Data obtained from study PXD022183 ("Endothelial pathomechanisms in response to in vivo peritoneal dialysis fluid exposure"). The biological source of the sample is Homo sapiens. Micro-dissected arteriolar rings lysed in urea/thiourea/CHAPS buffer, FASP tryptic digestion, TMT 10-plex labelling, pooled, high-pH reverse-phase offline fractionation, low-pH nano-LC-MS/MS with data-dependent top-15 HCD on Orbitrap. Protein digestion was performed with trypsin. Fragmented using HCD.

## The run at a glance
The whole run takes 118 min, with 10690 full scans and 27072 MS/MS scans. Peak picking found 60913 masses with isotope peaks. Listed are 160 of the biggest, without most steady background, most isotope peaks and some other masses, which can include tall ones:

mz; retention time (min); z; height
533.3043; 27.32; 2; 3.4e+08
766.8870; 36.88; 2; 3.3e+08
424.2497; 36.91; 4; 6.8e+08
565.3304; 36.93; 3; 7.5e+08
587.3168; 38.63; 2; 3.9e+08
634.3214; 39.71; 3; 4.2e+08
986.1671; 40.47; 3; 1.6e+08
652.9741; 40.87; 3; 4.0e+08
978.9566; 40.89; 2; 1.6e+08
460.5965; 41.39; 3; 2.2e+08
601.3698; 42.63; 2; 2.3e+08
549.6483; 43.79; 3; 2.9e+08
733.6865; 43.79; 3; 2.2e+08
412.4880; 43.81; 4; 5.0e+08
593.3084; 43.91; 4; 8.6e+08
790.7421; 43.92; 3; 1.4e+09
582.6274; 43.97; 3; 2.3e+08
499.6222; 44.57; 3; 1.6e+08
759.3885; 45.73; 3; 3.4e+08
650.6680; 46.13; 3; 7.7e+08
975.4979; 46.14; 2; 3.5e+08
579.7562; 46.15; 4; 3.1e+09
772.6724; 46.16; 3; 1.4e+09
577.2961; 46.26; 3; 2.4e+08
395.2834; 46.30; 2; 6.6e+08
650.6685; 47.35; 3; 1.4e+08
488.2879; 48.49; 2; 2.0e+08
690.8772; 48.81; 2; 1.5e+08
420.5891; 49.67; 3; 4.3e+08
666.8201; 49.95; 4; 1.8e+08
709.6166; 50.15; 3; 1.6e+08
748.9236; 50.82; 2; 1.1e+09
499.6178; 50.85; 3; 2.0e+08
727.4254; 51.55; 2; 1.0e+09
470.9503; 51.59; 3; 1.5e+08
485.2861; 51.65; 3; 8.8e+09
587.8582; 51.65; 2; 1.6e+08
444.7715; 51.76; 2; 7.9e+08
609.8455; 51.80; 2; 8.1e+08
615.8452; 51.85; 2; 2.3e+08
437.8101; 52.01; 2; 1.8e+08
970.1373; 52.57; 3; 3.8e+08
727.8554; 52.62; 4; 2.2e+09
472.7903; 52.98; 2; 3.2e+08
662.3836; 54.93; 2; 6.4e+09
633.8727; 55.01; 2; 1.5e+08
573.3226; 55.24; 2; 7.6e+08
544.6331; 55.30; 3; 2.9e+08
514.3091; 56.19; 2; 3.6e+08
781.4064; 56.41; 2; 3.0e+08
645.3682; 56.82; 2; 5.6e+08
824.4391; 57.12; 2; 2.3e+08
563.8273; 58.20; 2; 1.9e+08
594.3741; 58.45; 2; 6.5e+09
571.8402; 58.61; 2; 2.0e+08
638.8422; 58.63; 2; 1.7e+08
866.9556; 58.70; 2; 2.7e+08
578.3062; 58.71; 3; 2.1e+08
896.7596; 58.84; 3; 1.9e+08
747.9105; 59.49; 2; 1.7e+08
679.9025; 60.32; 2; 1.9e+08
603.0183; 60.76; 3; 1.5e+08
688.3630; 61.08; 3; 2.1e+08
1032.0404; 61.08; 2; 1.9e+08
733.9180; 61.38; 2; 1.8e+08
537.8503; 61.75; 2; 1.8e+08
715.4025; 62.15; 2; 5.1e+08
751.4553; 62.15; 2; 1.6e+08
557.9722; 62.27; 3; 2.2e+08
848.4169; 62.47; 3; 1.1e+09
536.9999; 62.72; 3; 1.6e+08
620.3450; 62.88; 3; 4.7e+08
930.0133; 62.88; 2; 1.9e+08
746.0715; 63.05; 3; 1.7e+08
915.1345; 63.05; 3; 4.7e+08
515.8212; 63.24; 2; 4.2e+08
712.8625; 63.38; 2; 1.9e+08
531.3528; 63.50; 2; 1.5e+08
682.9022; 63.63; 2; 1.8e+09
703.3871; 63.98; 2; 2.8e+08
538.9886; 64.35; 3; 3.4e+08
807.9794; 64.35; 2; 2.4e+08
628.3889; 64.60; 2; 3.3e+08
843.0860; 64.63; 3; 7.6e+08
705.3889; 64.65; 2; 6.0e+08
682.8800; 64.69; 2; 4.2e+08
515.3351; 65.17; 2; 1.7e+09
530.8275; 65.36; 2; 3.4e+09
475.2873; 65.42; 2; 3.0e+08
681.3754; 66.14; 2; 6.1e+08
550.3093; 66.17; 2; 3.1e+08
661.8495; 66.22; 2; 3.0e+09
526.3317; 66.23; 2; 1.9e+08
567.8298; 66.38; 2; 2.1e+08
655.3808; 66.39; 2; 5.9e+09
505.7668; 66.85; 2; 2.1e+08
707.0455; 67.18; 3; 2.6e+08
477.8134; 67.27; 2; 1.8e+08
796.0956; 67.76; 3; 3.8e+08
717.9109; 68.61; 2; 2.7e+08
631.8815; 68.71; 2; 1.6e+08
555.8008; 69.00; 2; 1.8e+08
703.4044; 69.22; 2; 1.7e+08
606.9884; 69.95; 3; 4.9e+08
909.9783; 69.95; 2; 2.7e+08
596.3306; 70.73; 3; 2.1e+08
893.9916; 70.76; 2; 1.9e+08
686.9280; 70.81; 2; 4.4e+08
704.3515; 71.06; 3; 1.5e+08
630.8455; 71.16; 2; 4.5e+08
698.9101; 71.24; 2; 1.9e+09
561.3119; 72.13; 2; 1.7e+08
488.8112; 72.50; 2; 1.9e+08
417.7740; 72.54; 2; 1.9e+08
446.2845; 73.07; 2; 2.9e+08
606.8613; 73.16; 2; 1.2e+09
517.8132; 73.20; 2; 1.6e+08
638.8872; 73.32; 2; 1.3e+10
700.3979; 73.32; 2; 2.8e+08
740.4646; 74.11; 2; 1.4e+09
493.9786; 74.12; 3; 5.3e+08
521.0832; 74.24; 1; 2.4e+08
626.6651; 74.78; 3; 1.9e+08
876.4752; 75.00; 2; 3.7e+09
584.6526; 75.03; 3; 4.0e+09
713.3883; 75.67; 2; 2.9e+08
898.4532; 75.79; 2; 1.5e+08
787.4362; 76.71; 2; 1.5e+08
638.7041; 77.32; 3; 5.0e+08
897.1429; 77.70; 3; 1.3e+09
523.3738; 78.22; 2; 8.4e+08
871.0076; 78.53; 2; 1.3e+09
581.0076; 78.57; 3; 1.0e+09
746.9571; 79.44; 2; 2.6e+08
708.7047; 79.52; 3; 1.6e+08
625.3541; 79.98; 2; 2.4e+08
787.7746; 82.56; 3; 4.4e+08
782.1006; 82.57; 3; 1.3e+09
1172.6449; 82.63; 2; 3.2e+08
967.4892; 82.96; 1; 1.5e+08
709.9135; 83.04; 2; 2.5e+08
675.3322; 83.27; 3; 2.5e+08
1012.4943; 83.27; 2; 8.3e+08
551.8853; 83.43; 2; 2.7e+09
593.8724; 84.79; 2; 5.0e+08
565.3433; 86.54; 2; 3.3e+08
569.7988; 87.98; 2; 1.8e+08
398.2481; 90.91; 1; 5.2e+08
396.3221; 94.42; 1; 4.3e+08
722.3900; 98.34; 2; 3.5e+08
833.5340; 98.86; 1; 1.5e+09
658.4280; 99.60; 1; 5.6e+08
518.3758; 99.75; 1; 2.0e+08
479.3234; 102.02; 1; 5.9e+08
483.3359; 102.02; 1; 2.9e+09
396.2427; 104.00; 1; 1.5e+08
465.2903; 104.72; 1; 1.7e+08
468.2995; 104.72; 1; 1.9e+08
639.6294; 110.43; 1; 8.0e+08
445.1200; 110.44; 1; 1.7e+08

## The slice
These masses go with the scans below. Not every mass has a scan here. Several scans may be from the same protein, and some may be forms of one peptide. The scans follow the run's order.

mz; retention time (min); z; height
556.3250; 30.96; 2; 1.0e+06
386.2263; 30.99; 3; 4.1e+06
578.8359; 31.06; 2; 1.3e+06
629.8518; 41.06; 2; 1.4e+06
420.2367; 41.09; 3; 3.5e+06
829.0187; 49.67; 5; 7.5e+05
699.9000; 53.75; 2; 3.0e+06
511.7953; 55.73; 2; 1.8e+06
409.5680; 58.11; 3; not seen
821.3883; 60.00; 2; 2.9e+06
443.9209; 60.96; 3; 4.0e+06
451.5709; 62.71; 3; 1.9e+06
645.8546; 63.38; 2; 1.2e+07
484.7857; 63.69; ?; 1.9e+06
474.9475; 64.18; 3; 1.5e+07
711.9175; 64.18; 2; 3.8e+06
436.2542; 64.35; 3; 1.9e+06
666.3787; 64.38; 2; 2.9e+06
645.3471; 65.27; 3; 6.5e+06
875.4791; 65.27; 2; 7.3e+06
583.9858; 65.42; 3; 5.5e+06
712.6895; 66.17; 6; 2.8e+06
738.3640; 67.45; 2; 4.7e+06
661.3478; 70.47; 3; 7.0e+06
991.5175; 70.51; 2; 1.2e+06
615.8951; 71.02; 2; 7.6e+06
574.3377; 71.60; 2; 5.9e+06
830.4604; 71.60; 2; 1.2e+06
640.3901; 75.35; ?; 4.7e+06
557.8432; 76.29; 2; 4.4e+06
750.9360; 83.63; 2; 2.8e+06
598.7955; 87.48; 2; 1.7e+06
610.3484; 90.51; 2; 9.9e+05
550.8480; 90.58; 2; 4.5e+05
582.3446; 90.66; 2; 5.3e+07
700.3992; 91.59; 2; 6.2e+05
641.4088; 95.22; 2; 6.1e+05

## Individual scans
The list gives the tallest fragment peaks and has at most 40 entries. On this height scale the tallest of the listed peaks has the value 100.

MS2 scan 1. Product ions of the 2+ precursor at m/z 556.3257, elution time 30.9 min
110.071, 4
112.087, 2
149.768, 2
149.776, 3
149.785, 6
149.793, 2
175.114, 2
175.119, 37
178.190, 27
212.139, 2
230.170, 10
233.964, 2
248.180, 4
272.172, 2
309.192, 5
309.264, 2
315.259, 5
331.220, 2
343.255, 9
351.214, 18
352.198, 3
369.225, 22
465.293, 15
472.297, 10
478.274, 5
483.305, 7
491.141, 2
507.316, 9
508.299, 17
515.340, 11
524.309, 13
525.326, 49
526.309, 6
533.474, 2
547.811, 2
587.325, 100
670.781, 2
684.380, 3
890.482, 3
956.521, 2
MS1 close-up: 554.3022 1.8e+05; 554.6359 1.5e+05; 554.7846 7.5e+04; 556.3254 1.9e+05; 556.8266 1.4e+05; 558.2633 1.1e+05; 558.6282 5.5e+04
Rank 1: [+229.1629]-IEDPPRR [98%]
Source protein: Actin-related protein 2 (ACTR2, P61160)
What each peak is:
* 112.087 = immonium R-17
* 175.119 = y1
* 230.170 = tag ion
* 315.259 = a1
* 331.220 = y2
* 343.255 = b1
* 351.214 = PPR internal
* 472.297 = b2
* 507.316 = y4-18
* 508.299 = y4-17
* 525.326 = y4
* 547.811 = p-17^2
* 587.325 = b3
* 684.380 = b4

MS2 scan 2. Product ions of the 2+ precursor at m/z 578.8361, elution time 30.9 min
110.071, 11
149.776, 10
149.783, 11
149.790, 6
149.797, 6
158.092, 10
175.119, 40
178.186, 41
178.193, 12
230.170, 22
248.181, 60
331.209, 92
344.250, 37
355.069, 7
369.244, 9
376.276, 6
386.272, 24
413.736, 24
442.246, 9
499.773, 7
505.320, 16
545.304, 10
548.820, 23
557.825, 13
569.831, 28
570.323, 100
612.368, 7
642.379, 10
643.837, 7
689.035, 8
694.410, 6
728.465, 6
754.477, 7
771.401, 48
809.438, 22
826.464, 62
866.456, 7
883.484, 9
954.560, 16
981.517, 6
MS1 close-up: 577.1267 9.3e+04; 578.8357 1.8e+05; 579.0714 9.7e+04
Rank 1: [+229.1629]-RPEVDGVR [95%]
Source protein: Putative hydrolase DDAH2 (DDAH2, O95865)
What each peak is:
* 158.092 = y1-17
* 175.119 = y1
* 230.170 = tag ion
* 331.209 = y3
* 386.272 = b1
* 413.736 = b5^2
* 442.246 = b6^2
* 545.304 = y5
* 569.831 = p-18^2
* 570.323 = p-17^2
* 612.368 = b3
* 694.410 = b4-17
* 771.401 = y7
* 809.438 = b5-17
* 826.464 = b5
* 866.456 = b6-17
* 883.484 = b6

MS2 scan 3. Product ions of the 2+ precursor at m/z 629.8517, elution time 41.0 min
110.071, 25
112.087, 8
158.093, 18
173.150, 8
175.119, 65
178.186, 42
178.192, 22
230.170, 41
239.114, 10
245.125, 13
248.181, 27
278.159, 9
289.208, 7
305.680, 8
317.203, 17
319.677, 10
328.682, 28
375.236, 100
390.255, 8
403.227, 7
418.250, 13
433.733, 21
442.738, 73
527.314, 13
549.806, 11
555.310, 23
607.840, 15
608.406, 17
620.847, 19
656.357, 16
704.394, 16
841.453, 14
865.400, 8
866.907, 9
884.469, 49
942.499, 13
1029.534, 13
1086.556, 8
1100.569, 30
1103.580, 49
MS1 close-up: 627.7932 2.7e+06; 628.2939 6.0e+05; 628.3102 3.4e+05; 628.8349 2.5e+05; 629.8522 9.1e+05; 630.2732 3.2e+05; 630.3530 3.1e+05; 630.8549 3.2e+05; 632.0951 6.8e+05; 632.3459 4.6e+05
Rank 1: [+229.1629]-STHTLDLSR [99%]
Source protein: Galectin-3-binding protein (LGALS3BP, Q08380)
What each peak is:
* 110.071 = immonium H
* 112.087 = immonium R-17
* 158.093 = y1-17
* 175.119 = y1
* 230.170 = tag ion
* 239.114 = TH internal
* 245.125 = y2-17
* 289.208 = a1
* 317.203 = b1
* 319.677 = b4-18^2
* 328.682 = b4^2
* 375.236 = y3
* 390.255 = a2
* 418.250 = b2
* 433.733 = b6-18^2
* 442.738 = b6^2
* 527.314 = a3
* 555.310 = b3
* 620.847 = p-18^2
* 656.357 = b4
* 704.394 = y6
* 841.453 = y7
* 884.469 = b6
* 942.499 = y8

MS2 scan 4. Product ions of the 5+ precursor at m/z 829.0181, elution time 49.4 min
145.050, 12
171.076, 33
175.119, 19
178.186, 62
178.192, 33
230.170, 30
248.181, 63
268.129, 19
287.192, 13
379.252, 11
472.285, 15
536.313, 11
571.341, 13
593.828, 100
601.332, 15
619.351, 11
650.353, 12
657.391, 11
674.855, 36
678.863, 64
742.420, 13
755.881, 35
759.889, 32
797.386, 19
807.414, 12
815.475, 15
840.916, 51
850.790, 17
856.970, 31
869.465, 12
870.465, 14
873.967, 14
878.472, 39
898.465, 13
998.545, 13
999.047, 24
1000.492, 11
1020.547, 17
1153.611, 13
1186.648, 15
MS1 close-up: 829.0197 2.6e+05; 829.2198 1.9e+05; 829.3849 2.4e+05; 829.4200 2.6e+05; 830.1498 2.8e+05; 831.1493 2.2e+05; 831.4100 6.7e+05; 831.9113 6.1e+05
Rank 1: unknown

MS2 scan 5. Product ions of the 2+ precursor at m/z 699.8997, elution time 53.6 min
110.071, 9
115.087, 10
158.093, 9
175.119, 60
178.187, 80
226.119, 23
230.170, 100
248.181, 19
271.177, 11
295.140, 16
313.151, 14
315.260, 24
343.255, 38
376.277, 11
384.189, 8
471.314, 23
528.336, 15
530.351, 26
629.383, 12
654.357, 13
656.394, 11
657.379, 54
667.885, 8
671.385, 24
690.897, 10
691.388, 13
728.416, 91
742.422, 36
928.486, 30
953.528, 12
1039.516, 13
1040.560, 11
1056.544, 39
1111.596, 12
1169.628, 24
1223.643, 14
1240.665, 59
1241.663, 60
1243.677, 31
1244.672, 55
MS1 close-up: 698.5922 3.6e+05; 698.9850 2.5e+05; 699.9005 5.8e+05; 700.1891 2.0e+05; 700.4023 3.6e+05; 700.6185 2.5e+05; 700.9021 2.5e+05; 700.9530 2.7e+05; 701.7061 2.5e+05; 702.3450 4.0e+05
Rank 1: [+229.1629]-LQGEAPQSALR [99%]
Source protein: TRIO and F-actin-binding protein (TRIOBP, Q9H2D6)
What each peak is:
* 158.093 = y1-17
* 175.119 = y1
* 226.119 = PQ internal
* 230.170 = tag ion
* 271.177 = y2-17
* 295.140 = PQS-18 internal
* 313.151 = PQS internal
* 315.260 = a1
* 343.255 = b1
* 384.189 = APQS internal
* 471.314 = b2
* 528.336 = b3
* 629.383 = a4
* 654.357 = y6-17
* 657.379 = b4
* 671.385 = y6
* 690.897 = p-18^2
* 691.388 = p-17^2
* 728.416 = b5
* 742.422 = y7
* 928.486 = y9
* 953.528 = b7
* 1039.516 = y10-17
* 1040.560 = b8
* 1056.544 = y10
* 1111.596 = b9

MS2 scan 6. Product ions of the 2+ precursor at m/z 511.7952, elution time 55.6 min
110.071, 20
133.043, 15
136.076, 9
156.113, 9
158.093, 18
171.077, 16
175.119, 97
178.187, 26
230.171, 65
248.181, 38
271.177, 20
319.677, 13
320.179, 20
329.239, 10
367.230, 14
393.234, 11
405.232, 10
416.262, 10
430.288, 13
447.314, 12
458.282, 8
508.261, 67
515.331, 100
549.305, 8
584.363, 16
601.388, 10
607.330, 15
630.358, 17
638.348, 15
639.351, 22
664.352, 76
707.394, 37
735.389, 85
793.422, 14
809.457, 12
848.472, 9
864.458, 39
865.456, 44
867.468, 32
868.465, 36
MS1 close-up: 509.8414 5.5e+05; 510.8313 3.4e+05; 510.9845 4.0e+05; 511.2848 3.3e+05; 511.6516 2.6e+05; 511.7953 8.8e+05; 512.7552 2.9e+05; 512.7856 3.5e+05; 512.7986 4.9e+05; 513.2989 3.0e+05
Rank 1: [+229.1629]-YDVGAIR [99%]
Source protein: E3 SUMO-protein ligase RanBP2 (RANBP2, P49792) (or a close relative)
What each peak is:
* 136.076 = immonium Y
* 158.093 = y1-17
* 175.119 = y1
* 230.171 = tag ion
* 271.177 = y2-17
* 393.234 = b1
* 416.262 = y4
* 508.261 = b2
* 515.331 = y5
* 607.330 = b3
* 630.358 = y6
* 664.352 = b4
* 707.394 = a5
* 735.389 = b5
* 848.472 = b6

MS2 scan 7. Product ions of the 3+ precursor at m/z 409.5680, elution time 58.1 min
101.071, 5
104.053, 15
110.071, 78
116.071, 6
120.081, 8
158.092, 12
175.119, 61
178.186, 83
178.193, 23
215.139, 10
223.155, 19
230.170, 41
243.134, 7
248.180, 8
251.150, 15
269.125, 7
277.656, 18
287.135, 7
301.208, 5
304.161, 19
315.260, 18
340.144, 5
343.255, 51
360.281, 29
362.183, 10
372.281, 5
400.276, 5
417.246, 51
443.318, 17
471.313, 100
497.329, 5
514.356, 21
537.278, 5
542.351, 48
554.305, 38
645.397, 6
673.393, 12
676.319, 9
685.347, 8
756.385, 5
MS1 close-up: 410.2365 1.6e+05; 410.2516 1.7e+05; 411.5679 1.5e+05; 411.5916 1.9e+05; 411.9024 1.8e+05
Rank 1: [+229.1629]-LQAMHLER [99%]
Source protein: RNA cytosine C(5)-methyltransferase NSUN2 (NSUN2, Q08J23)
What each peak is:
* 101.071 = immonium Q
* 104.053 = immonium M
* 110.071 = immonium H
* 158.092 = y1-17
* 175.119 = y1
* 215.139 = LE-28 internal
* 223.155 = HL-28 internal
* 230.170 = tag ion
* 243.134 = LE internal
* 251.150 = HL internal
* 277.656 = y4^2
* 287.135 = y2-17
* 304.161 = y2
* 315.260 = a1
* 340.144 = AMH internal
* 343.255 = b1
* 417.246 = y3
* 443.318 = a2
* 471.313 = b2
* 514.356 = a3
* 537.278 = y4-17
* 542.351 = b3
* 554.305 = y4
* 645.397 = a4
* 673.393 = b4
* 685.347 = y5
* 756.385 = y6

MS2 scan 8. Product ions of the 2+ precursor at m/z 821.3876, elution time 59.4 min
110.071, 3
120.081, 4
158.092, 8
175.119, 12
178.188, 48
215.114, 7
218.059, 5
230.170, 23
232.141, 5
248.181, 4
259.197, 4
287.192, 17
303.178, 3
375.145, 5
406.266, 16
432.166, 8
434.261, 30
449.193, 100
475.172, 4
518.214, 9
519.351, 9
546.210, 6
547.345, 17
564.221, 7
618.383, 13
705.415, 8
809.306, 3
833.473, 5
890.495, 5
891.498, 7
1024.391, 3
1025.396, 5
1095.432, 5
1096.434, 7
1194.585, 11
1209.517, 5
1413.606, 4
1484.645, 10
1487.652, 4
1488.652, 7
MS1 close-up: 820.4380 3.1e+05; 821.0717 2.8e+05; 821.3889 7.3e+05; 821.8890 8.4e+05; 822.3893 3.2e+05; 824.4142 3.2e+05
Rank 1: [+229.1629]-GFIASQGMGN[+0.9840]GC[+57.0215]GR [99%]
Source protein: TRIO and F-actin-binding protein (TRIOBP, Q9H2D6)
What each peak is:
* 120.081 = immonium F
* 158.092 = y1-17
* 175.119 = y1
* 215.114 = y2-17
* 218.059 = GC[+57.0215] internal
* 230.170 = tag ion
* 232.141 = y2
* 259.197 = a1
* 287.192 = b1
* 375.145 = y3-17
* 406.266 = a2
* 432.166 = y4-17
* 434.261 = b2
* 449.193 = y4
* 519.351 = a3
* 547.345 = b3
* 564.221 = y5
* 618.383 = b4
* 705.415 = b5
* 809.306 = y8
* 833.473 = b6
* 890.495 = b7
* 1024.391 = y10
* 1095.432 = y11
* 1096.434 = y11 isotope

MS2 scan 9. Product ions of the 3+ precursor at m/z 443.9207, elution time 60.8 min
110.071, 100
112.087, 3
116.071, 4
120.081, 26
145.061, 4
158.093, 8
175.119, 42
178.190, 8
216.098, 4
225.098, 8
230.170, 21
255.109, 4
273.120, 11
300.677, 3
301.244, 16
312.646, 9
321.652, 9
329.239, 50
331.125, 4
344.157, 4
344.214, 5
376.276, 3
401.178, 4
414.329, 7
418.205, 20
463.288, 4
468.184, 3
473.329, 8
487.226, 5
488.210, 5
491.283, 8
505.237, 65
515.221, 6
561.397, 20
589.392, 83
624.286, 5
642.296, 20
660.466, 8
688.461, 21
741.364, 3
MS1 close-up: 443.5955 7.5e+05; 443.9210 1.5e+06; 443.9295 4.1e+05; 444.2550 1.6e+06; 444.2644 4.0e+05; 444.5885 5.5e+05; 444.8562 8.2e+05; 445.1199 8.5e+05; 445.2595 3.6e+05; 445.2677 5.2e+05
Rank 1: [+229.1629]-VLFVHSGADR [99%]
Source protein: Chondroitin sulfate proteoglycan 4 (CSPG4, Q6UVK1)
What each peak is:
* 110.071 = immonium H
* 112.087 = immonium R-17
* 120.081 = immonium F
* 145.061 = SG internal
* 158.093 = y1-17
* 175.119 = y1
* 216.098 = SGA internal
* 225.098 = HS internal
* 230.170 = tag ion
* 273.120 = y2-17
* 301.244 = a1
* 312.646 = y6-18^2
* 321.652 = y6^2
* 329.239 = b1
* 331.125 = SGAD internal
* 344.157 = y3-17
* 401.178 = y4-17
* 414.329 = a2
* 418.205 = y4
* 487.226 = y5-18
* 488.210 = y5-17
* 505.237 = y5
* 561.397 = a3
* 589.392 = b3
* 624.286 = y6-18
* 642.296 = y6
* 660.466 = a4
* 688.461 = b4
* 741.364 = y7

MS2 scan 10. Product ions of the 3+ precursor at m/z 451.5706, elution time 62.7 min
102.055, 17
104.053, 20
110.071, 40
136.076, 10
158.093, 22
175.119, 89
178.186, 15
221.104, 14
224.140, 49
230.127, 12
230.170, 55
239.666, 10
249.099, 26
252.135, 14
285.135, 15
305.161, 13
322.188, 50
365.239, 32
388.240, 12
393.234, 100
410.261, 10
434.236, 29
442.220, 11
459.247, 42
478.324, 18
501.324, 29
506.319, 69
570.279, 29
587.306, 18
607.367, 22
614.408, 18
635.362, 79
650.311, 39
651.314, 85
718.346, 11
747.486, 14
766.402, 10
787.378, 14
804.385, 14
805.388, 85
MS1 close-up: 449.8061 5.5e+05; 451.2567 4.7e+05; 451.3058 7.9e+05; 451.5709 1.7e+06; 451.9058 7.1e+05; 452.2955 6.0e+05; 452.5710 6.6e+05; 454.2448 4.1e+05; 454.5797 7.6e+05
Rank 1: [+229.1629]-YIEMQHFR [99%]
Source protein: ATP-dependent DNA/RNA helicase DHX36 (DHX36, Q9H2U1)
What each peak is:
* 102.055 = immonium E
* 104.053 = immonium M
* 110.071 = immonium H
* 136.076 = immonium Y
* 158.093 = y1-17
* 175.119 = y1
* 230.127 = y3^2
* 230.170 = tag ion
* 285.135 = HF internal
* 305.161 = y2-17
* 322.188 = y2
* 365.239 = a1
* 393.234 = b1
* 442.220 = y3-17
* 459.247 = y3
* 478.324 = a2
* 506.319 = b2
* 570.279 = y4-17
* 587.306 = y4
* 607.367 = a3
* 635.362 = b3
* 718.346 = y5
* 766.402 = b4

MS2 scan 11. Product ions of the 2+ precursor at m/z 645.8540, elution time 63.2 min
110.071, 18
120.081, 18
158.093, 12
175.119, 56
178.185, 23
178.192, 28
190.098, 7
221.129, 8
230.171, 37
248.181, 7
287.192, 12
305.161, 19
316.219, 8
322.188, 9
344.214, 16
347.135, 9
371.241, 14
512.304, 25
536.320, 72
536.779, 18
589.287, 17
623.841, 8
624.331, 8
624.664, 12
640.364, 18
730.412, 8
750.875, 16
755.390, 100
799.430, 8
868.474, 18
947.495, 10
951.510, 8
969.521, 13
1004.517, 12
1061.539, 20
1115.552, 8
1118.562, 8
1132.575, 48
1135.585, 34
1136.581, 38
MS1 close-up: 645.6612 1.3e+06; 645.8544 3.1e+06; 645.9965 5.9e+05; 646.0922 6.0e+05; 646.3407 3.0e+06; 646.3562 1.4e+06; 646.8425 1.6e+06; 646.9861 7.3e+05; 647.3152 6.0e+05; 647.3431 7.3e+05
Rank 1: [+229.1629]-GGPAQDLTFR [99%]
Source protein: Chondroitin sulfate proteoglycan 4 (CSPG4, Q6UVK1)
What each peak is:
* 120.081 = immonium F
* 158.093 = y1-17
* 175.119 = y1
* 230.171 = tag ion
* 287.192 = b1
* 305.161 = y2-17
* 316.219 = a2
* 322.188 = y2
* 344.214 = b2
* 512.304 = b4
* 536.320 = y4
* 640.364 = b5
* 755.390 = b6
* 868.474 = b7
* 947.495 = y8
* 951.510 = b8-18
* 969.521 = b8
* 1004.517 = y9

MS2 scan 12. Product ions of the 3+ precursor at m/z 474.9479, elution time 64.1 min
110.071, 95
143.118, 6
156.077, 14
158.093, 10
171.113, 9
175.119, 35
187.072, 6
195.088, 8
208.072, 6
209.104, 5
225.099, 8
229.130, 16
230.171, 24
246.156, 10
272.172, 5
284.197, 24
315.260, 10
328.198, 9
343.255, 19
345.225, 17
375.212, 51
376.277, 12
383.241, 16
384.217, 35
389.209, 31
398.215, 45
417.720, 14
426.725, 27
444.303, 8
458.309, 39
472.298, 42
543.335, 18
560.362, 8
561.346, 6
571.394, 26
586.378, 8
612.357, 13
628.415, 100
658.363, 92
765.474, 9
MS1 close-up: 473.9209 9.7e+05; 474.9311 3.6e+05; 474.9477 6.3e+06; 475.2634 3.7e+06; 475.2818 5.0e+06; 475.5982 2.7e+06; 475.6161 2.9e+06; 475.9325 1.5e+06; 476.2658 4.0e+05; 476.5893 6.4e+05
Rank 1: [+229.1629]-LEAN[+0.9840]HGLLVAR [99%]
Source protein: Caveolae-associated protein 3 (CAVIN3, Q969G5)
What each peak is:
* 110.071 = immonium H
* 143.118 = GL-28 internal
* 158.093 = y1-17
* 171.113 = GL internal
* 175.119 = y1
* 187.072 = AN[+0.9840] internal
* 195.088 = HG internal
* 229.130 = y2-17
* 230.171 = tag ion
* 246.156 = y2
* 284.197 = GLL internal
* 315.260 = a1
* 328.198 = y3-17
* 343.255 = b1
* 345.225 = y3
* 383.241 = y7^2
* 389.209 = b5-18^2
* 398.215 = b5^2
* 417.720 = b6-18^2
* 426.725 = b6^2
* 444.303 = a2
* 458.309 = y4
* 472.298 = b2
* 543.335 = b3
* 571.394 = y5
* 628.415 = y6
* 658.363 = b4
* 765.474 = y7

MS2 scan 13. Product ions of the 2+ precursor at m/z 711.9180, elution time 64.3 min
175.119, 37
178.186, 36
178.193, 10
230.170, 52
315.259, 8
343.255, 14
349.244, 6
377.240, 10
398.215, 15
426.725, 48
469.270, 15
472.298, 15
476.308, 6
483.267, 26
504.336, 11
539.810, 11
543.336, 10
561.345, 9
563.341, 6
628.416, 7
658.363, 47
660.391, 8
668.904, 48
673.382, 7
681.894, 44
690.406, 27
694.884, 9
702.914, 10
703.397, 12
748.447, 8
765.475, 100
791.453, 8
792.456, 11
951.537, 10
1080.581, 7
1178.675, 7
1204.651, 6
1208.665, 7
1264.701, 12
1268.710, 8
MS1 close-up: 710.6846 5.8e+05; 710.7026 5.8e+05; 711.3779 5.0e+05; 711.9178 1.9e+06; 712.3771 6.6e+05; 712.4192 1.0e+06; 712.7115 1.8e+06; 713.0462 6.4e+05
The same neutral mass as scan 12, at another charge and at about the same time. Shared peaks include that scan's b2, b3, b4, b5^2, b6^2, y1, y6 and y7.
Rank 1: [+229.1629]-LEAN[+0.9840]HGLLVAR [99%]
Source protein: Caveolae-associated protein 3 (CAVIN3, Q969G5)
What each peak is:
* 175.119 = y1
* 230.170 = tag ion
* 315.259 = a1
* 343.255 = b1
* 398.215 = b5^2
* 426.725 = b6^2
* 472.298 = b2
* 483.267 = b7^2
* 539.810 = b8^2
* 543.336 = b3
* 628.416 = y6
* 658.363 = b4
* 702.914 = p-18^2
* 748.447 = y7-17
* 765.475 = y7
* 951.537 = y9
* 1080.581 = y10

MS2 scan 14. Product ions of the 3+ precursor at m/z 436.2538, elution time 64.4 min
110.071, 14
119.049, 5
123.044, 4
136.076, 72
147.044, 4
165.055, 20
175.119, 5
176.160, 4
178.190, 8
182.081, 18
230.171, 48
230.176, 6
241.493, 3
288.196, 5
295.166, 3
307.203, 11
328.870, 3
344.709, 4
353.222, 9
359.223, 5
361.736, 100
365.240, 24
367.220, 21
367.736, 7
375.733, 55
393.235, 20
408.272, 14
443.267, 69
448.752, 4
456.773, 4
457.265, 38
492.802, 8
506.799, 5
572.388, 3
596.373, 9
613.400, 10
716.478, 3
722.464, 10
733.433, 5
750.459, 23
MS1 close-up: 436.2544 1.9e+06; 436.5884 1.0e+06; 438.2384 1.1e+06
Rank 1: [+229.1629]-RLNHYVLY [99%]
Source protein: 26S proteasome non-ATPase regulatory subunit 3 (PSMD3, O43242)
What each peak is:
* 110.071 = immonium H
* 136.076 = immonium Y
* 182.081 = y1
* 230.171 = tag ion
* 295.166 = y2
* 307.203 = b3^2
* 367.220 = b4-17^2
* 375.733 = b4^2
* 448.752 = b5-17^2
* 457.265 = b5^2
* 506.799 = b6^2
* 596.373 = b3-17
* 613.400 = b3
* 722.464 = a4
* 733.433 = b4-17
* 750.459 = b4

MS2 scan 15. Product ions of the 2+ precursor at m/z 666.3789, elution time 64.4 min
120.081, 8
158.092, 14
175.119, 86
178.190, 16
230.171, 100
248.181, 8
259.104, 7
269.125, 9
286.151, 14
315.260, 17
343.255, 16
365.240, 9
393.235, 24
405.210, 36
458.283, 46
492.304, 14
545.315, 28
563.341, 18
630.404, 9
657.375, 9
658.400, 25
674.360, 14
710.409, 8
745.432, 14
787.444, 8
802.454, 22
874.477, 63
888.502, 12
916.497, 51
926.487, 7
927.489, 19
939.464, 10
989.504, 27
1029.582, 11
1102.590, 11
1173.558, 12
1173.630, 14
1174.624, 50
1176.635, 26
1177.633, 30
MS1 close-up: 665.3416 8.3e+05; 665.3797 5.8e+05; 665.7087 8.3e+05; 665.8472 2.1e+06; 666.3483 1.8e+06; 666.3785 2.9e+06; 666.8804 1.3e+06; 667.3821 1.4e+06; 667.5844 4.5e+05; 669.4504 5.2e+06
Rank 1: [+229.1629]-LDSISGNLQR [99%]
Source protein: EMILIN-2 (EMILIN2, Q9BXX0)
What each peak is:
* 158.092 = y1-17
* 175.119 = y1
* 230.171 = tag ion
* 259.104 = SGN internal
* 286.151 = y2-17
* 315.260 = a1
* 343.255 = b1
* 458.283 = b2
* 545.315 = b3
* 630.404 = a4
* 657.375 = p-18^2
* 658.400 = b4
* 674.360 = y6
* 745.432 = b5
* 787.444 = y7
* 802.454 = b6
* 874.477 = y8
* 888.502 = a7
* 916.497 = b7
* 989.504 = y9
* 1029.582 = b8

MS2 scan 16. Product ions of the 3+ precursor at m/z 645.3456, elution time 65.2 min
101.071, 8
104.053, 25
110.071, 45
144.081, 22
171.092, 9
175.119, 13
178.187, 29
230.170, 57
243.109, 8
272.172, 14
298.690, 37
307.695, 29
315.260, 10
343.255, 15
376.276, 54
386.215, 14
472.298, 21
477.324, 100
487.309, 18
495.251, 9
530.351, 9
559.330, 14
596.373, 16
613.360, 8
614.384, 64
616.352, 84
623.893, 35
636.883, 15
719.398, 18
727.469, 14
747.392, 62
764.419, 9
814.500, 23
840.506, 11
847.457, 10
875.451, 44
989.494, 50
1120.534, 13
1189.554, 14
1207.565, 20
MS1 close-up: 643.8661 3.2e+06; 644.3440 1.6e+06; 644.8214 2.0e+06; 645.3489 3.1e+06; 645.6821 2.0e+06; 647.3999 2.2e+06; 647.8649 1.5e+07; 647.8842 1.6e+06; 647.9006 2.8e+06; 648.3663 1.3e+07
Rank 1: [+229.1629]-LESGMQNMSIHTK[+229.1629] [99%]
Source protein: Keratin, type II cytoskeletal 8 (KRT8, P05787) (or a close relative)
What each peak is:
* 101.071 = immonium Q
* 104.053 = immonium M
* 110.071 = immonium H
* 230.170 = tag ion
* 243.109 = QN internal
* 298.690 = y3-18^2
* 307.695 = y3^2
* 315.260 = a1
* 343.255 = b1
* 376.276 = y1
* 472.298 = b2
* 477.324 = y2
* 559.330 = b3
* 596.373 = y3-18
* 614.384 = y3
* 616.352 = b4
* 719.398 = a5
* 727.469 = y4
* 747.392 = b5
* 814.500 = y5
* 847.457 = a6
* 875.451 = b6
* 989.494 = b7
* 1120.534 = b8
* 1189.554 = b9-18
* 1207.565 = b9

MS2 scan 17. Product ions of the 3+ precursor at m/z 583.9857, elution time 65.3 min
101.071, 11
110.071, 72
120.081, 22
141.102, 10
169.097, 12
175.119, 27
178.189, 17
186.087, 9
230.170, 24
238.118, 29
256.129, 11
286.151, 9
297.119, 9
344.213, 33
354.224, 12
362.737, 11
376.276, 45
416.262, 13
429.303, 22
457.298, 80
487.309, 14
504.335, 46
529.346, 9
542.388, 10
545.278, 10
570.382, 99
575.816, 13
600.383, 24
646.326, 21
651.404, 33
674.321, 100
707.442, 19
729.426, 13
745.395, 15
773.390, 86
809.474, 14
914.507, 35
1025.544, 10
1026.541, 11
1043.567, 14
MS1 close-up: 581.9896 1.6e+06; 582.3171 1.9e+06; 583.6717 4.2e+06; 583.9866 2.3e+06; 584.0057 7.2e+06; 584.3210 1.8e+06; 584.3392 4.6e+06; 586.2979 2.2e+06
Rank 1: [+229.1629]-EEGEVPASAFQK[+229.1629] [99%]
Source protein: Caveolae-associated protein 3 (CAVIN3, Q969G5)
What each peak is:
* 101.071 = immonium Q
* 120.081 = immonium F
* 230.170 = tag ion
* 238.118 = PAS-18 internal
* 256.129 = PAS internal
* 376.276 = y1
* 487.309 = y2-17
* 504.335 = y2
* 545.278 = b3
* 646.326 = a4
* 651.404 = y3
* 674.321 = b4
* 745.395 = a5
* 773.390 = b5
* 809.474 = y5
Likely interfering peptide: [+229.1629]-NILHQGQEAILQR, charge 3, m/z 583.67; its peaks: y1 175.119, y3 416.262, b2 457.298, y4 529.346, b3 570.382, y5 600.383, b4 707.442, y6 729.426, y8 914.507

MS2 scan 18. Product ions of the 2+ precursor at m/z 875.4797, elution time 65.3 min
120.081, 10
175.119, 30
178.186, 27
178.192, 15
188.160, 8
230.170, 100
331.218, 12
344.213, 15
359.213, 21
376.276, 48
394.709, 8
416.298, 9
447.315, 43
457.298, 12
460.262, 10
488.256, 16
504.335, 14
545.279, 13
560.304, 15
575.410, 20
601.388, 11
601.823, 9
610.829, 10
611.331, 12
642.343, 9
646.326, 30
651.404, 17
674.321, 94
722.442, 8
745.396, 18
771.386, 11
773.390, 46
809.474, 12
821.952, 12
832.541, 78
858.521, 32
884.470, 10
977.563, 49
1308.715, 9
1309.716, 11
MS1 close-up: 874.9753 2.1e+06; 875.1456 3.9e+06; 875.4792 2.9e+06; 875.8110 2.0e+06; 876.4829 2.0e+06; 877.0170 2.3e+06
The same neutral mass as scan 17, in a different charge state and at about the same time. Shared peaks include that scan's b3, b4, b5, y1, y2, y3 and y5.
Rank 1: [+229.1629]-EEGEVPASAFQK[+229.1629] [99%]
Source protein: Caveolae-associated protein 3 (CAVIN3, Q969G5)
What each peak is:
* 120.081 = immonium F
* 230.170 = tag ion
* 331.218 = a1
* 359.213 = b1
* 376.276 = y1
* 460.262 = a2
* 488.256 = b2
* 504.335 = y2
* 545.279 = b3
* 646.326 = a4
* 651.404 = y3
* 674.321 = b4
* 722.442 = y4
* 745.396 = a5
* 773.390 = b5
* 809.474 = y5
* 977.563 = y7

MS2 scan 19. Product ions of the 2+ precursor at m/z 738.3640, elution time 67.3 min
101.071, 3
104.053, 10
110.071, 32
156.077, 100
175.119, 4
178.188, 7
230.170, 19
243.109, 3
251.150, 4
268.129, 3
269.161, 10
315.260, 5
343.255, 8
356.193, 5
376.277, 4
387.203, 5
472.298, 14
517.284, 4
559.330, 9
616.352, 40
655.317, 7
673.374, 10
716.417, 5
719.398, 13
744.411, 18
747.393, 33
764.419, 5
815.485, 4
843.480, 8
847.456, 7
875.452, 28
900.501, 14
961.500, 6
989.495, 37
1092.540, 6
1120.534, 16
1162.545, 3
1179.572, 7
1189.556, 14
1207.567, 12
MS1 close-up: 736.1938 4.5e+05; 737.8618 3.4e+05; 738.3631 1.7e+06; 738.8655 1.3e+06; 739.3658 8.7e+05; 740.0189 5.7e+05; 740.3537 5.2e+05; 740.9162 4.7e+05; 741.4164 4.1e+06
Compared with scan 16, the neutral mass is about 458.30 Da lighter. Shared peaks include that scan's b2, b3, b4, b5, b6, b7, b8 and b9. Moved by the same mass: that scan's y3 to 156.077 (y1 here), y4 to 269.161 (y2 here), y5 to 356.193 (y3 here).
Rank 1: [+229.1629]-LESGMQNMSIH [99%]
Source protein: Keratin, type II cytoskeletal 8 (KRT8, P05787) (or a close relative)
What each peak is:
* 101.071 = immonium Q
* 104.053 = immonium M
* 110.071 = immonium H
* 156.077 = y1
* 230.170 = tag ion
* 243.109 = QN internal
* 251.150 = y2-18
* 269.161 = y2
* 315.260 = a1
* 343.255 = b1
* 356.193 = y3
* 472.298 = b2
* 559.330 = b3
* 616.352 = b4
* 719.398 = a5
* 747.393 = b5
* 847.456 = a6
* 875.452 = b6
* 961.500 = a7
* 989.495 = b7
* 1092.540 = a8
* 1120.534 = b8
* 1179.572 = a9
* 1189.556 = b9-18
* 1207.567 = b9

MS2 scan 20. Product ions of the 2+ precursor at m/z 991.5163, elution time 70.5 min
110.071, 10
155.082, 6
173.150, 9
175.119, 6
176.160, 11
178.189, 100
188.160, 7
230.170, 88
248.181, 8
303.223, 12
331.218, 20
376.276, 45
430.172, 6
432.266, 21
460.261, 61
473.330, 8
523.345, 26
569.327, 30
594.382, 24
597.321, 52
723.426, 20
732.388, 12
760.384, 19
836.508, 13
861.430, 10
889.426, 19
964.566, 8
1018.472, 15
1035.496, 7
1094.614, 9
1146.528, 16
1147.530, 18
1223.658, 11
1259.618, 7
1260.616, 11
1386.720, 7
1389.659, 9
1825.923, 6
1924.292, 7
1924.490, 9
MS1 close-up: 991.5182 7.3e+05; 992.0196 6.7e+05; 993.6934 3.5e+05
Rank 1: [+229.1629]-TEHYEEQIEAFK[+229.1629] [99%]
Source protein: Complement component C9 (C9, P02748)
What each peak is:
* 110.071 = immonium H
* 230.170 = tag ion
* 303.223 = a1
* 331.218 = b1
* 376.276 = y1
* 430.172 = EHY internal
* 432.266 = a2
* 460.261 = b2
* 523.345 = y2
* 569.327 = a3
* 594.382 = y3
* 597.321 = b3
* 723.426 = y4
* 732.388 = a4
* 760.384 = b4
* 836.508 = y5
* 861.430 = a5
* 889.426 = b5
* 964.566 = y6
* 1018.472 = b6
* 1146.528 = b7
* 1147.530 = b7 isotope
* 1259.618 = b8

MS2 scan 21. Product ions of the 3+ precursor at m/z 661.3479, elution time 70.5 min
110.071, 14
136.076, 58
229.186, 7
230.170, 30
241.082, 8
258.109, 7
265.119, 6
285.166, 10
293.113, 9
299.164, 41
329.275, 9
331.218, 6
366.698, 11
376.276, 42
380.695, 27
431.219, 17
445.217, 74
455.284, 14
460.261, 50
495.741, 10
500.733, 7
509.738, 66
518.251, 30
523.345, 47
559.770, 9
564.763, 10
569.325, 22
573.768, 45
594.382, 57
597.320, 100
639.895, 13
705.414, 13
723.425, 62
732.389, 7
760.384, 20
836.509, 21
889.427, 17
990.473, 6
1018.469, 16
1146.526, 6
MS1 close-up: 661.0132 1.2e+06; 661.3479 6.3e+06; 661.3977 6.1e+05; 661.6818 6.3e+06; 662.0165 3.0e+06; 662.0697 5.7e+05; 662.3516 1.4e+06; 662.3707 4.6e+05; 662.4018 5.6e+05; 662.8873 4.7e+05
The same neutral mass as scan 20, in a different charge state and at about the same time. The peaks in common include that scan's b5, b6, b7, y1, y2, y3, y4 and y5.
Rank 1: [+229.1629]-TEHYEEQIEAFK[+229.1629] [99%]
Source protein: Complement component C9 (C9, P02748)
What each peak is:
* 110.071 = immonium H
* 136.076 = immonium Y
* 230.170 = tag ion
* 258.109 = EQ internal
* 265.119 = YE-28 internal
* 293.113 = YE internal
* 299.164 = b3^2
* 331.218 = b1
* 376.276 = y1
* 380.695 = b4^2
* 445.217 = b5^2
* 460.261 = b2
* 500.733 = b6-18^2
* 509.738 = b6^2
* 523.345 = y2
* 564.763 = b7-18^2
* 569.325 = a3
* 573.768 = b7^2
* 594.382 = y3
* 597.320 = b3
* 705.414 = y4-18
* 723.425 = y4
* 732.389 = a4
* 760.384 = b4
* 836.509 = y5
* 889.427 = b5
* 990.473 = a6
* 1018.469 = b6
* 1146.526 = b7

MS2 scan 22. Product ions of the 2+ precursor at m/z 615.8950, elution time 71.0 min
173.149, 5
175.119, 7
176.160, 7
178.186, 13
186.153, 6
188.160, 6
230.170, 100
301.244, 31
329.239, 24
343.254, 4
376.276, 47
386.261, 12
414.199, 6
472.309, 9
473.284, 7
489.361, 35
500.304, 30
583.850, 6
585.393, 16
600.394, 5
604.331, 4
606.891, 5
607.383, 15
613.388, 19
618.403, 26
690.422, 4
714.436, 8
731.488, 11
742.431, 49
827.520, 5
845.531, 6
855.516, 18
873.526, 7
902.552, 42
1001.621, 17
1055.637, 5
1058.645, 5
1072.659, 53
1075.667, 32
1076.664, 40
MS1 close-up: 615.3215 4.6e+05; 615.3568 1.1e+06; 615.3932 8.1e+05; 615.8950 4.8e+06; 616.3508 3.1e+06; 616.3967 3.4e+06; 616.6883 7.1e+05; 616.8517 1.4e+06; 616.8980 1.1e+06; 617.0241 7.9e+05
Rank 1: [+229.1629]-VGNIEIK[+229.1629] [99%]
Source protein: Actin-related protein 2 (ACTR2, P61160)
What each peak is:
* 230.170 = tag ion
* 301.244 = a1
* 329.239 = b1
* 376.276 = y1
* 386.261 = b2
* 414.199 = GNIE internal
* 472.309 = a3
* 489.361 = y2
* 500.304 = b3
* 585.393 = a4
* 600.394 = y3-18
* 606.891 = p-18^2
* 607.383 = p-17^2
* 613.388 = b4
* 618.403 = y3
* 714.436 = a5
* 731.488 = y4
* 742.431 = b5
* 827.520 = y5-18
* 845.531 = y5
* 855.516 = b6
* 902.552 = y6

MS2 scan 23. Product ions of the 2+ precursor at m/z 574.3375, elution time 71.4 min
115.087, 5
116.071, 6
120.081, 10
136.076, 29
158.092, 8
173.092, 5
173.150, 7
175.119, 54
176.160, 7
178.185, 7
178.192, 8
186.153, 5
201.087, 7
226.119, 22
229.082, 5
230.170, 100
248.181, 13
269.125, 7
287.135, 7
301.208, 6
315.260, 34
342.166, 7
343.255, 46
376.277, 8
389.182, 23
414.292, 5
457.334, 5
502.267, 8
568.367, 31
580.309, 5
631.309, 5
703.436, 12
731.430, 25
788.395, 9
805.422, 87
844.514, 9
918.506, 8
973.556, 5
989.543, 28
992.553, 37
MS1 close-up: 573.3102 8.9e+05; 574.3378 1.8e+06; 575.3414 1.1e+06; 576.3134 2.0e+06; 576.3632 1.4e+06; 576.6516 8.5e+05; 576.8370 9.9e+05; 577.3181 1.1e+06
Rank 1: [+229.1629]-LPQYLER [98%]
Source protein: Small ribosomal subunit protein mS27 (MRPS27, Q92552) (or a close relative)
What each peak is:
* 136.076 = immonium Y
* 158.092 = y1-17
* 175.119 = y1
* 226.119 = PQ internal
* 230.170 = tag ion
* 287.135 = y2-17
* 315.260 = a1
* 343.255 = b1
* 389.182 = PQY internal
* 502.267 = PQYL internal
* 568.367 = b3
* 580.309 = y4
* 631.309 = PQYLE internal
* 703.436 = a4
* 731.430 = b4
* 788.395 = y6-17
* 805.422 = y6
* 844.514 = b5
* 973.556 = b6

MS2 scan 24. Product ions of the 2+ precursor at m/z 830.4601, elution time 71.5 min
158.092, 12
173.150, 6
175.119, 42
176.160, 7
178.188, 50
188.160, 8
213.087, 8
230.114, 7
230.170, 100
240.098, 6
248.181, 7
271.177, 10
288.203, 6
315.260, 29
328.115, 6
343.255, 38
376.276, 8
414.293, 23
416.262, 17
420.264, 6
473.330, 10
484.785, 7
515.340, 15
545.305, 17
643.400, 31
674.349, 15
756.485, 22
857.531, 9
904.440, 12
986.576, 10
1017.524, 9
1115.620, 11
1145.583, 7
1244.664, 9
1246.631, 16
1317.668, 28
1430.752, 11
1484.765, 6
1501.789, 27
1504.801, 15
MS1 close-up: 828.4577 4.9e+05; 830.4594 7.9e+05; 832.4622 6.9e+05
Rank 1: [+229.1629]-LATQLTEEEQIR [99%]
Source protein: RING finger protein 11 (RNF11, Q9Y3C5)
What each peak is:
* 158.092 = y1-17
* 175.119 = y1
* 230.114 = TQ internal
* 230.170 = tag ion
* 271.177 = y2-17
* 288.203 = y2
* 315.260 = a1
* 343.255 = b1
* 414.293 = b2
* 416.262 = y3
* 515.340 = b3
* 545.305 = y4
* 643.400 = b4
* 674.349 = y5
* 756.485 = b5
* 857.531 = b6
* 904.440 = y7
* 986.576 = b7
* 1017.524 = y8
* 1115.620 = b8
* 1145.583 = y9
* 1244.664 = b9
* 1246.631 = y10
* 1317.668 = y11

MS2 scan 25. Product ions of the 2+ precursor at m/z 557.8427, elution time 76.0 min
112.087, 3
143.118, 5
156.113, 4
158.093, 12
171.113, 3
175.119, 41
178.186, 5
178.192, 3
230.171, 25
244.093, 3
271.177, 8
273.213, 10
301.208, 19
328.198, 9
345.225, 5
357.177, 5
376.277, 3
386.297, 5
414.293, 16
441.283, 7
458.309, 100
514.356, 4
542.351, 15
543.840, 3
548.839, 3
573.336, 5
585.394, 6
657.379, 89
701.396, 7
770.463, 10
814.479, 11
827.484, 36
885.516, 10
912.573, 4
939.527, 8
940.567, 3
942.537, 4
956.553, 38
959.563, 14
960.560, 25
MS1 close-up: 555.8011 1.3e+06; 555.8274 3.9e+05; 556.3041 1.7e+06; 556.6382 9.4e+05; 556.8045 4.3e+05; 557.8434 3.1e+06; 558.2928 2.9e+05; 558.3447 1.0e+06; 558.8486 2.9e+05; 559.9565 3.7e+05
Rank 1: [+229.1629]-ALQDLGLR [99%]
Source protein: Putative hydrolase DDAH2 (DDAH2, O95865)
What each peak is:
* 112.087 = immonium R-17
* 143.118 = LG-28 internal
* 158.093 = y1-17
* 171.113 = LG internal
* 175.119 = y1
* 230.171 = tag ion
* 244.093 = QD internal
* 271.177 = y2-17
* 273.213 = a1
* 301.208 = b1
* 328.198 = y3-17
* 345.225 = y3
* 357.177 = LQD internal
* 386.297 = a2
* 414.293 = b2
* 441.283 = y4-17
* 458.309 = y4
* 514.356 = a3
* 542.351 = b3
* 548.839 = p-18^2
* 573.336 = y5
* 657.379 = b4
* 701.396 = y6
* 770.463 = b5
* 814.479 = y7
* 827.484 = b6
* 912.573 = a7
* 940.567 = b7

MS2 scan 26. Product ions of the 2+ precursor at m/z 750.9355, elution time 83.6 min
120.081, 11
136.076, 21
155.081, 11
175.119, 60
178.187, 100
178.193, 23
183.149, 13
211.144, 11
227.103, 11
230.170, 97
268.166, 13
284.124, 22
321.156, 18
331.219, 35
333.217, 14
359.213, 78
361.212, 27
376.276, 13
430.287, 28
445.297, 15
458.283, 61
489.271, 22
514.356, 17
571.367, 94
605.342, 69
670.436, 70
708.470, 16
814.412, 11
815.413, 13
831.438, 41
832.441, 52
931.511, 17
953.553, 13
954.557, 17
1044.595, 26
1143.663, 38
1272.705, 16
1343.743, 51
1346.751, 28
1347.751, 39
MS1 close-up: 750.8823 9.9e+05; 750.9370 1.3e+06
Rank 1: [+229.1629]-EVLVPEGPLYR [99%]
Source protein: Immunoglobulin superfamily member 8 (IGSF8, Q969P0)
What each peak is:
* 136.076 = immonium Y
* 155.081 = GP internal
* 175.119 = y1
* 183.149 = PL-28 internal
* 211.144 = PL internal
* 227.103 = PE internal
* 230.170 = tag ion
* 268.166 = GPL internal
* 284.124 = PEG internal
* 321.156 = y2-17
* 331.219 = a1
* 359.213 = b1
* 430.287 = a2
* 458.283 = b2
* 571.367 = b3
* 605.342 = y5
* 670.436 = b4
* 814.412 = y7-17
* 831.438 = y7
* 953.553 = b7

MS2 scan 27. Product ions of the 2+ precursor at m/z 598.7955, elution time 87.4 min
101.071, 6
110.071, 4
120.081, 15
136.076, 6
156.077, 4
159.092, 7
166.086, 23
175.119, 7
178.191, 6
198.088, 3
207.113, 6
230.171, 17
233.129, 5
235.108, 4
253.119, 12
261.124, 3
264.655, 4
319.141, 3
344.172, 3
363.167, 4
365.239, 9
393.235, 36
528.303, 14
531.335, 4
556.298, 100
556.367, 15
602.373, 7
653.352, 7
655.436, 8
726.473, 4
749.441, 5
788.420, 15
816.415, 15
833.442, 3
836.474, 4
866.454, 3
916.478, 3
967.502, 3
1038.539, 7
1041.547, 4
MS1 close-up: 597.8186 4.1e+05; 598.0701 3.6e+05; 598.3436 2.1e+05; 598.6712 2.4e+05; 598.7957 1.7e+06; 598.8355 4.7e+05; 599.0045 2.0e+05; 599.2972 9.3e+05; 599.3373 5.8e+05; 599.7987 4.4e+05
Rank 1: [+229.1629]-YYPYQSF [99%]
Source protein: Galectin-3-binding protein (LGALS3BP, Q08380)
What each peak is:
* 101.071 = immonium Q
* 120.081 = immonium F
* 136.076 = immonium Y
* 166.086 = y1
* 230.171 = tag ion
* 233.129 = YP-28 internal
* 235.108 = y2-18
* 253.119 = y2
* 261.124 = YP internal
* 363.167 = y3-18
* 365.239 = a1
* 393.235 = b1
* 528.303 = a2
* 556.298 = b2
* 653.352 = b3
* 788.420 = a4
* 816.415 = b4

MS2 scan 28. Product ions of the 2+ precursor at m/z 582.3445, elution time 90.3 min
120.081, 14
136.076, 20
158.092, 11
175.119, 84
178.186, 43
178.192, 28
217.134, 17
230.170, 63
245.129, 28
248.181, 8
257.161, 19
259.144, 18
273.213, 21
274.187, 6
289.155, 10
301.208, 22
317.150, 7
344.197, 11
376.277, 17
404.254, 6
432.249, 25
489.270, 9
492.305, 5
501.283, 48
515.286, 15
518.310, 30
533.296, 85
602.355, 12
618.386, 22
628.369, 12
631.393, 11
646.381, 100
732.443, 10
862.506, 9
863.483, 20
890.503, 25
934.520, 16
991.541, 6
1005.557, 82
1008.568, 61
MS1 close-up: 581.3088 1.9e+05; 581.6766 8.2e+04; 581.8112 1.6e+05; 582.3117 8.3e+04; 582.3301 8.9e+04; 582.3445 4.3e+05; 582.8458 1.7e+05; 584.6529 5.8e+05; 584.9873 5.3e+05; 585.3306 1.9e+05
Rank 1: [+229.1629]-AMTIPFVR [99%]
Source protein: Trifunctional enzyme subunit alpha, mitochondrial (HADHA, P40939)
What each peak is:
* 120.081 = immonium F
* 158.092 = y1-17
* 175.119 = y1
* 217.134 = PF-28 internal
* 230.170 = tag ion
* 245.129 = PF internal
* 257.161 = y2-17
* 273.213 = a1
* 274.187 = y2
* 301.208 = b1
* 344.197 = PFV internal
* 404.254 = a2
* 432.249 = b2
* 501.283 = y4-17
* 515.286 = b3-18
* 518.310 = y4
* 533.296 = b3
* 618.386 = a4
* 628.369 = b4-18
* 631.393 = y5
* 646.381 = b4
* 732.443 = y6
* 862.506 = a6
* 863.483 = y7
* 890.503 = b6

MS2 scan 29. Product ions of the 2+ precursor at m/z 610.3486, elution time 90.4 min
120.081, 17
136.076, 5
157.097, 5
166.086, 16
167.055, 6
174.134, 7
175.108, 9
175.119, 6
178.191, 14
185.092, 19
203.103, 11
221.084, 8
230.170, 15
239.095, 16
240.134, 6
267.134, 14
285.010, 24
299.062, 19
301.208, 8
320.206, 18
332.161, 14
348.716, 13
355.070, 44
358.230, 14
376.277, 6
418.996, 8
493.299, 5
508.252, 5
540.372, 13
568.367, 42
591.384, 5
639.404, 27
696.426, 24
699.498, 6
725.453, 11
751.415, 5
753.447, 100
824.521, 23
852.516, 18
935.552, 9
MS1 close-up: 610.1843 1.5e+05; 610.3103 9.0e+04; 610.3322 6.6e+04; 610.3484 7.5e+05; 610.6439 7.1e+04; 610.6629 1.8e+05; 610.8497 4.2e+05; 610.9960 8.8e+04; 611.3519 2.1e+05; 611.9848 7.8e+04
Rank 1: [+229.1629]-AGPLAGGVTTF [99%]
Source protein: Proto-oncogene tyrosine-protein kinase Src (SRC, P12931)
What each peak is:
* 120.081 = immonium F
* 157.097 = GV internal
* 166.086 = y1
* 175.108 = TT-28 internal
* 185.092 = TT-18 internal
* 203.103 = TT internal
* 230.170 = tag ion
* 267.134 = y2
* 301.208 = b1
* 358.230 = b2
* 540.372 = a4
* 568.367 = b4
* 639.404 = b5
* 696.426 = b6
* 725.453 = a7
* 753.447 = b7
* 824.521 = a8
* 852.516 = b8
* 935.552 = b9-18

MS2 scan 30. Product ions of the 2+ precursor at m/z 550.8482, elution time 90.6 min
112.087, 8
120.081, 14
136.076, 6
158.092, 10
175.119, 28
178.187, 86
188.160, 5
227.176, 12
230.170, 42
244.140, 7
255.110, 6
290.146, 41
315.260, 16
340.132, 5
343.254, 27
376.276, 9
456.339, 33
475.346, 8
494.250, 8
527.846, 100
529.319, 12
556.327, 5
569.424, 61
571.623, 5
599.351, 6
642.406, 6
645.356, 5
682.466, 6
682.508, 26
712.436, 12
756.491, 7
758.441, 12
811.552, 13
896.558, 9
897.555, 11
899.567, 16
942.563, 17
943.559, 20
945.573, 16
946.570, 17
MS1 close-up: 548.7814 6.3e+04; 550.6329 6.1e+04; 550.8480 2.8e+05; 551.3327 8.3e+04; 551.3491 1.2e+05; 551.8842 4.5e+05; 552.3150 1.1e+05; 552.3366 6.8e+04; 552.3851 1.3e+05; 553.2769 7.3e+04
Rank 1: [+229.1629]-IILELDR [85%] or something else [15%]
Source protein: Protein DGCR6L (DGCR6L, Q9BY27)
What each peak is:
* 112.087 = immonium R-17
* 158.092 = y1-17
* 175.119 = y1
* 230.170 = tag ion
* 290.146 = y2
* 315.260 = a1
* 343.254 = b1
* 456.339 = b2
* 569.424 = b3
* 645.356 = y5
* 758.441 = y6
* 811.552 = b5

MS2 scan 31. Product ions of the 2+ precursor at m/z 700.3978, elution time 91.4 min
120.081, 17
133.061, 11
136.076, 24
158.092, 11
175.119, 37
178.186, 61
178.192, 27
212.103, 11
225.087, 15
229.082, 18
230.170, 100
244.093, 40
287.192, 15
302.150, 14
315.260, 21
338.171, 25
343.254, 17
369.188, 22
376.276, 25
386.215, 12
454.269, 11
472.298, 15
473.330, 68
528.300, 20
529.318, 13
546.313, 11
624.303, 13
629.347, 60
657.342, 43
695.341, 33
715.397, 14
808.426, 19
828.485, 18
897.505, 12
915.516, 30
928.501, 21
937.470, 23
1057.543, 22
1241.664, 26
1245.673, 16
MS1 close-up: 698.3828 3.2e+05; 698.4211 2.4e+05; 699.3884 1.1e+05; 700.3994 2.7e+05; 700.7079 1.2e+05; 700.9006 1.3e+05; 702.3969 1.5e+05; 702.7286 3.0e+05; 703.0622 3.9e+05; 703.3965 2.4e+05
Rank 1: [+229.1629]-IEGWLSVPNR [99%]
Source protein: Rho-associated protein kinase 1 (ROCK1, Q13464)
What each peak is:
* 158.092 = y1-17
* 175.119 = y1
* 230.170 = tag ion
* 315.260 = a1
* 343.254 = b1
* 369.188 = y3-17
* 386.215 = y3
* 472.298 = b2
* 529.318 = b3
* 715.397 = b4
* 828.485 = b5
* 897.505 = b6-18
* 915.516 = b6
* 928.501 = y8
* 1057.543 = y9

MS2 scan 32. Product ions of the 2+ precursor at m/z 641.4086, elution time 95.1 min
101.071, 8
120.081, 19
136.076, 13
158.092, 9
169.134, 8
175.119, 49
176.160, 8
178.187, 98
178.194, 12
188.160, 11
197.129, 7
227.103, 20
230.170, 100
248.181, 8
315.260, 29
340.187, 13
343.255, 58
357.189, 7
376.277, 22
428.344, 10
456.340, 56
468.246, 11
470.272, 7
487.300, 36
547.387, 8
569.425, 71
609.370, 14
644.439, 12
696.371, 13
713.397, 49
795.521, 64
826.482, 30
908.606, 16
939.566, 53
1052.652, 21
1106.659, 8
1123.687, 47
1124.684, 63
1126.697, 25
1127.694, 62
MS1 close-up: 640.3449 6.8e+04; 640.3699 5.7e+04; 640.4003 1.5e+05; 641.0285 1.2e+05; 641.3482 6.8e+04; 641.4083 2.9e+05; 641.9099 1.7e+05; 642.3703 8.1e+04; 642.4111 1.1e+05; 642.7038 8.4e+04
Rank 1: [+229.1629]-LILPELQAR [99%]
Source protein: Stimulator of interferon genes protein (STING1, Q86WV6)
What each peak is:
* 101.071 = immonium Q
* 158.092 = y1-17
* 175.119 = y1
* 227.103 = PE internal
* 230.170 = tag ion
* 315.260 = a1
* 340.187 = LPE internal
* 343.255 = b1
* 357.189 = y3-17
* 428.344 = a2
* 456.340 = b2
* 468.246 = PELQ internal
* 470.272 = y4-17
* 487.300 = y4
* 569.425 = b3
* 696.371 = y6-17
* 713.397 = y6
* 795.521 = b5
* 826.482 = y7
* 908.606 = b6
* 939.566 = y8

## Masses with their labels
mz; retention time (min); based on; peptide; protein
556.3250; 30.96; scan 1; [+229.1629]-IEDPPRR; ACTR2
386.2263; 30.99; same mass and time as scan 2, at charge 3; [+229.1629]-RPEVDGVR; DDAH2
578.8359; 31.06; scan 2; [+229.1629]-RPEVDGVR; DDAH2
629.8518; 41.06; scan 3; [+229.1629]-STHTLDLSR; LGALS3BP
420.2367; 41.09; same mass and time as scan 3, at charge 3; [+229.1629]-STHTLDLSR; LGALS3BP
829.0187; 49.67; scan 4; no label; -
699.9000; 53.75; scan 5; [+229.1629]-LQGEAPQSALR; TRIOBP
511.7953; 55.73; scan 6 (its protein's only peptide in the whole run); [+229.1629]-YDVGAIR; RANBP2 (or a close relative) (rests on one peptide)
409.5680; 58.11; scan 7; [+229.1629]-LQAMHLER; NSUN2
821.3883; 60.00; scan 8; [+229.1629]-GFIASQGMGN[+0.9840]GC[+57.0215]GR; TRIOBP
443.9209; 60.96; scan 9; [+229.1629]-VLFVHSGADR; CSPG4
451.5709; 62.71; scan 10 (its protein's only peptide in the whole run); [+229.1629]-YIEMQHFR; DHX36 (rests on one peptide)
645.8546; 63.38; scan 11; [+229.1629]-GGPAQDLTFR; CSPG4
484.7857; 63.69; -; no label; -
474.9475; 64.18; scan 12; [+229.1629]-LEAN[+0.9840]HGLLVAR; CAVIN3
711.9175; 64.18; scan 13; [+229.1629]-LEAN[+0.9840]HGLLVAR; CAVIN3
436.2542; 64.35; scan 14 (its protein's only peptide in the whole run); [+229.1629]-RLNHYVLY; PSMD3 (rests on one peptide)
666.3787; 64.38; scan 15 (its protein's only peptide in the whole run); [+229.1629]-LDSISGNLQR; EMILIN2 (rests on one peptide)
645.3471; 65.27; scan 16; [+229.1629]-LESGMQNMSIHTK[+229.1629]; KRT8 (or a close relative)
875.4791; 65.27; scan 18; [+229.1629]-EEGEVPASAFQK[+229.1629]; CAVIN3
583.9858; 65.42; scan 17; [+229.1629]-EEGEVPASAFQK[+229.1629]; CAVIN3
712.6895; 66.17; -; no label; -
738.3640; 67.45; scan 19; [+229.1629]-LESGMQNMSIH; KRT8 (or a close relative)
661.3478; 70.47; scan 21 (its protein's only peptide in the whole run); [+229.1629]-TEHYEEQIEAFK[+229.1629]; C9 (rests on one peptide)
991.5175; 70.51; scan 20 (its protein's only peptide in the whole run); [+229.1629]-TEHYEEQIEAFK[+229.1629]; C9 (rests on one peptide)
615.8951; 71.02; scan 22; [+229.1629]-VGNIEIK[+229.1629]; ACTR2
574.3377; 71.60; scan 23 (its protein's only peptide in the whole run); [+229.1629]-LPQYLER; MRPS27 (or a close relative) (rests on one peptide)
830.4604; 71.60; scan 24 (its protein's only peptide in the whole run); [+229.1629]-LATQLTEEEQIR; RNF11 (rests on one peptide)
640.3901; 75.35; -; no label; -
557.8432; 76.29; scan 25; [+229.1629]-ALQDLGLR; DDAH2
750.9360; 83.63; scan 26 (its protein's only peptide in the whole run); [+229.1629]-EVLVPEGPLYR; IGSF8 (rests on one peptide)
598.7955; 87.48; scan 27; [+229.1629]-YYPYQSF; LGALS3BP
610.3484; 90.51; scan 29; [+229.1629]-AGPLAGGVTTF; SRC
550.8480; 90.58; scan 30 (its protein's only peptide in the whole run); [+229.1629]-IILELDR; DGCR6L (rests on one peptide)
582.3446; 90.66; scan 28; [+229.1629]-AMTIPFVR; HADHA
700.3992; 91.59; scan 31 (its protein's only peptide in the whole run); [+229.1629]-IEGWLSVPNR; ROCK1 (rests on one peptide)
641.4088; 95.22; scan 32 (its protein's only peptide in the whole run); [+229.1629]-LILPELQAR; STING1 (rests on one peptide)

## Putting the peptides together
- Scans 1 and 22: 2 peptides of Actin-related protein 2 (ACTR2, P61160). These scans cover residues 47-53 and 344-350 of its 394 residues.
- Scans 2 and 25: 2 peptides of Putative hydrolase DDAH2 (DDAH2, O95865). These scans cover residues 97-104 and 106-113 of its 285 residues.
- Scans 3 and 27: 2 peptides of Galectin-3-binding protein (LGALS3BP, Q08380). These scans cover residues 129-137 and 455-461 of its 585 residues.
- Scans 5 and 8: 2 peptides of TRIO and F-actin-binding protein (TRIOBP, Q9H2D6). These scans cover residues 2084-2094 and 2260-2273 of its 2365 residues.
- Scans 9 and 11: 2 peptides of Chondroitin sulfate proteoglycan 4 (CSPG4, Q6UVK1). These scans cover residues 632-641 and 1091-1100 of its 2322 residues.
- Scans 12, 13, 17 and 18: 2 peptides of Caveolae-associated protein 3 (CAVIN3, Q969G5). These scans cover residues 109-119 and 129-140 of its 261 residues.
- Scans 16 and 19: 2 peptides of Keratin, type II cytoskeletal 8 (KRT8, P05787). These scans cover residues 402-414 of its 483 residues.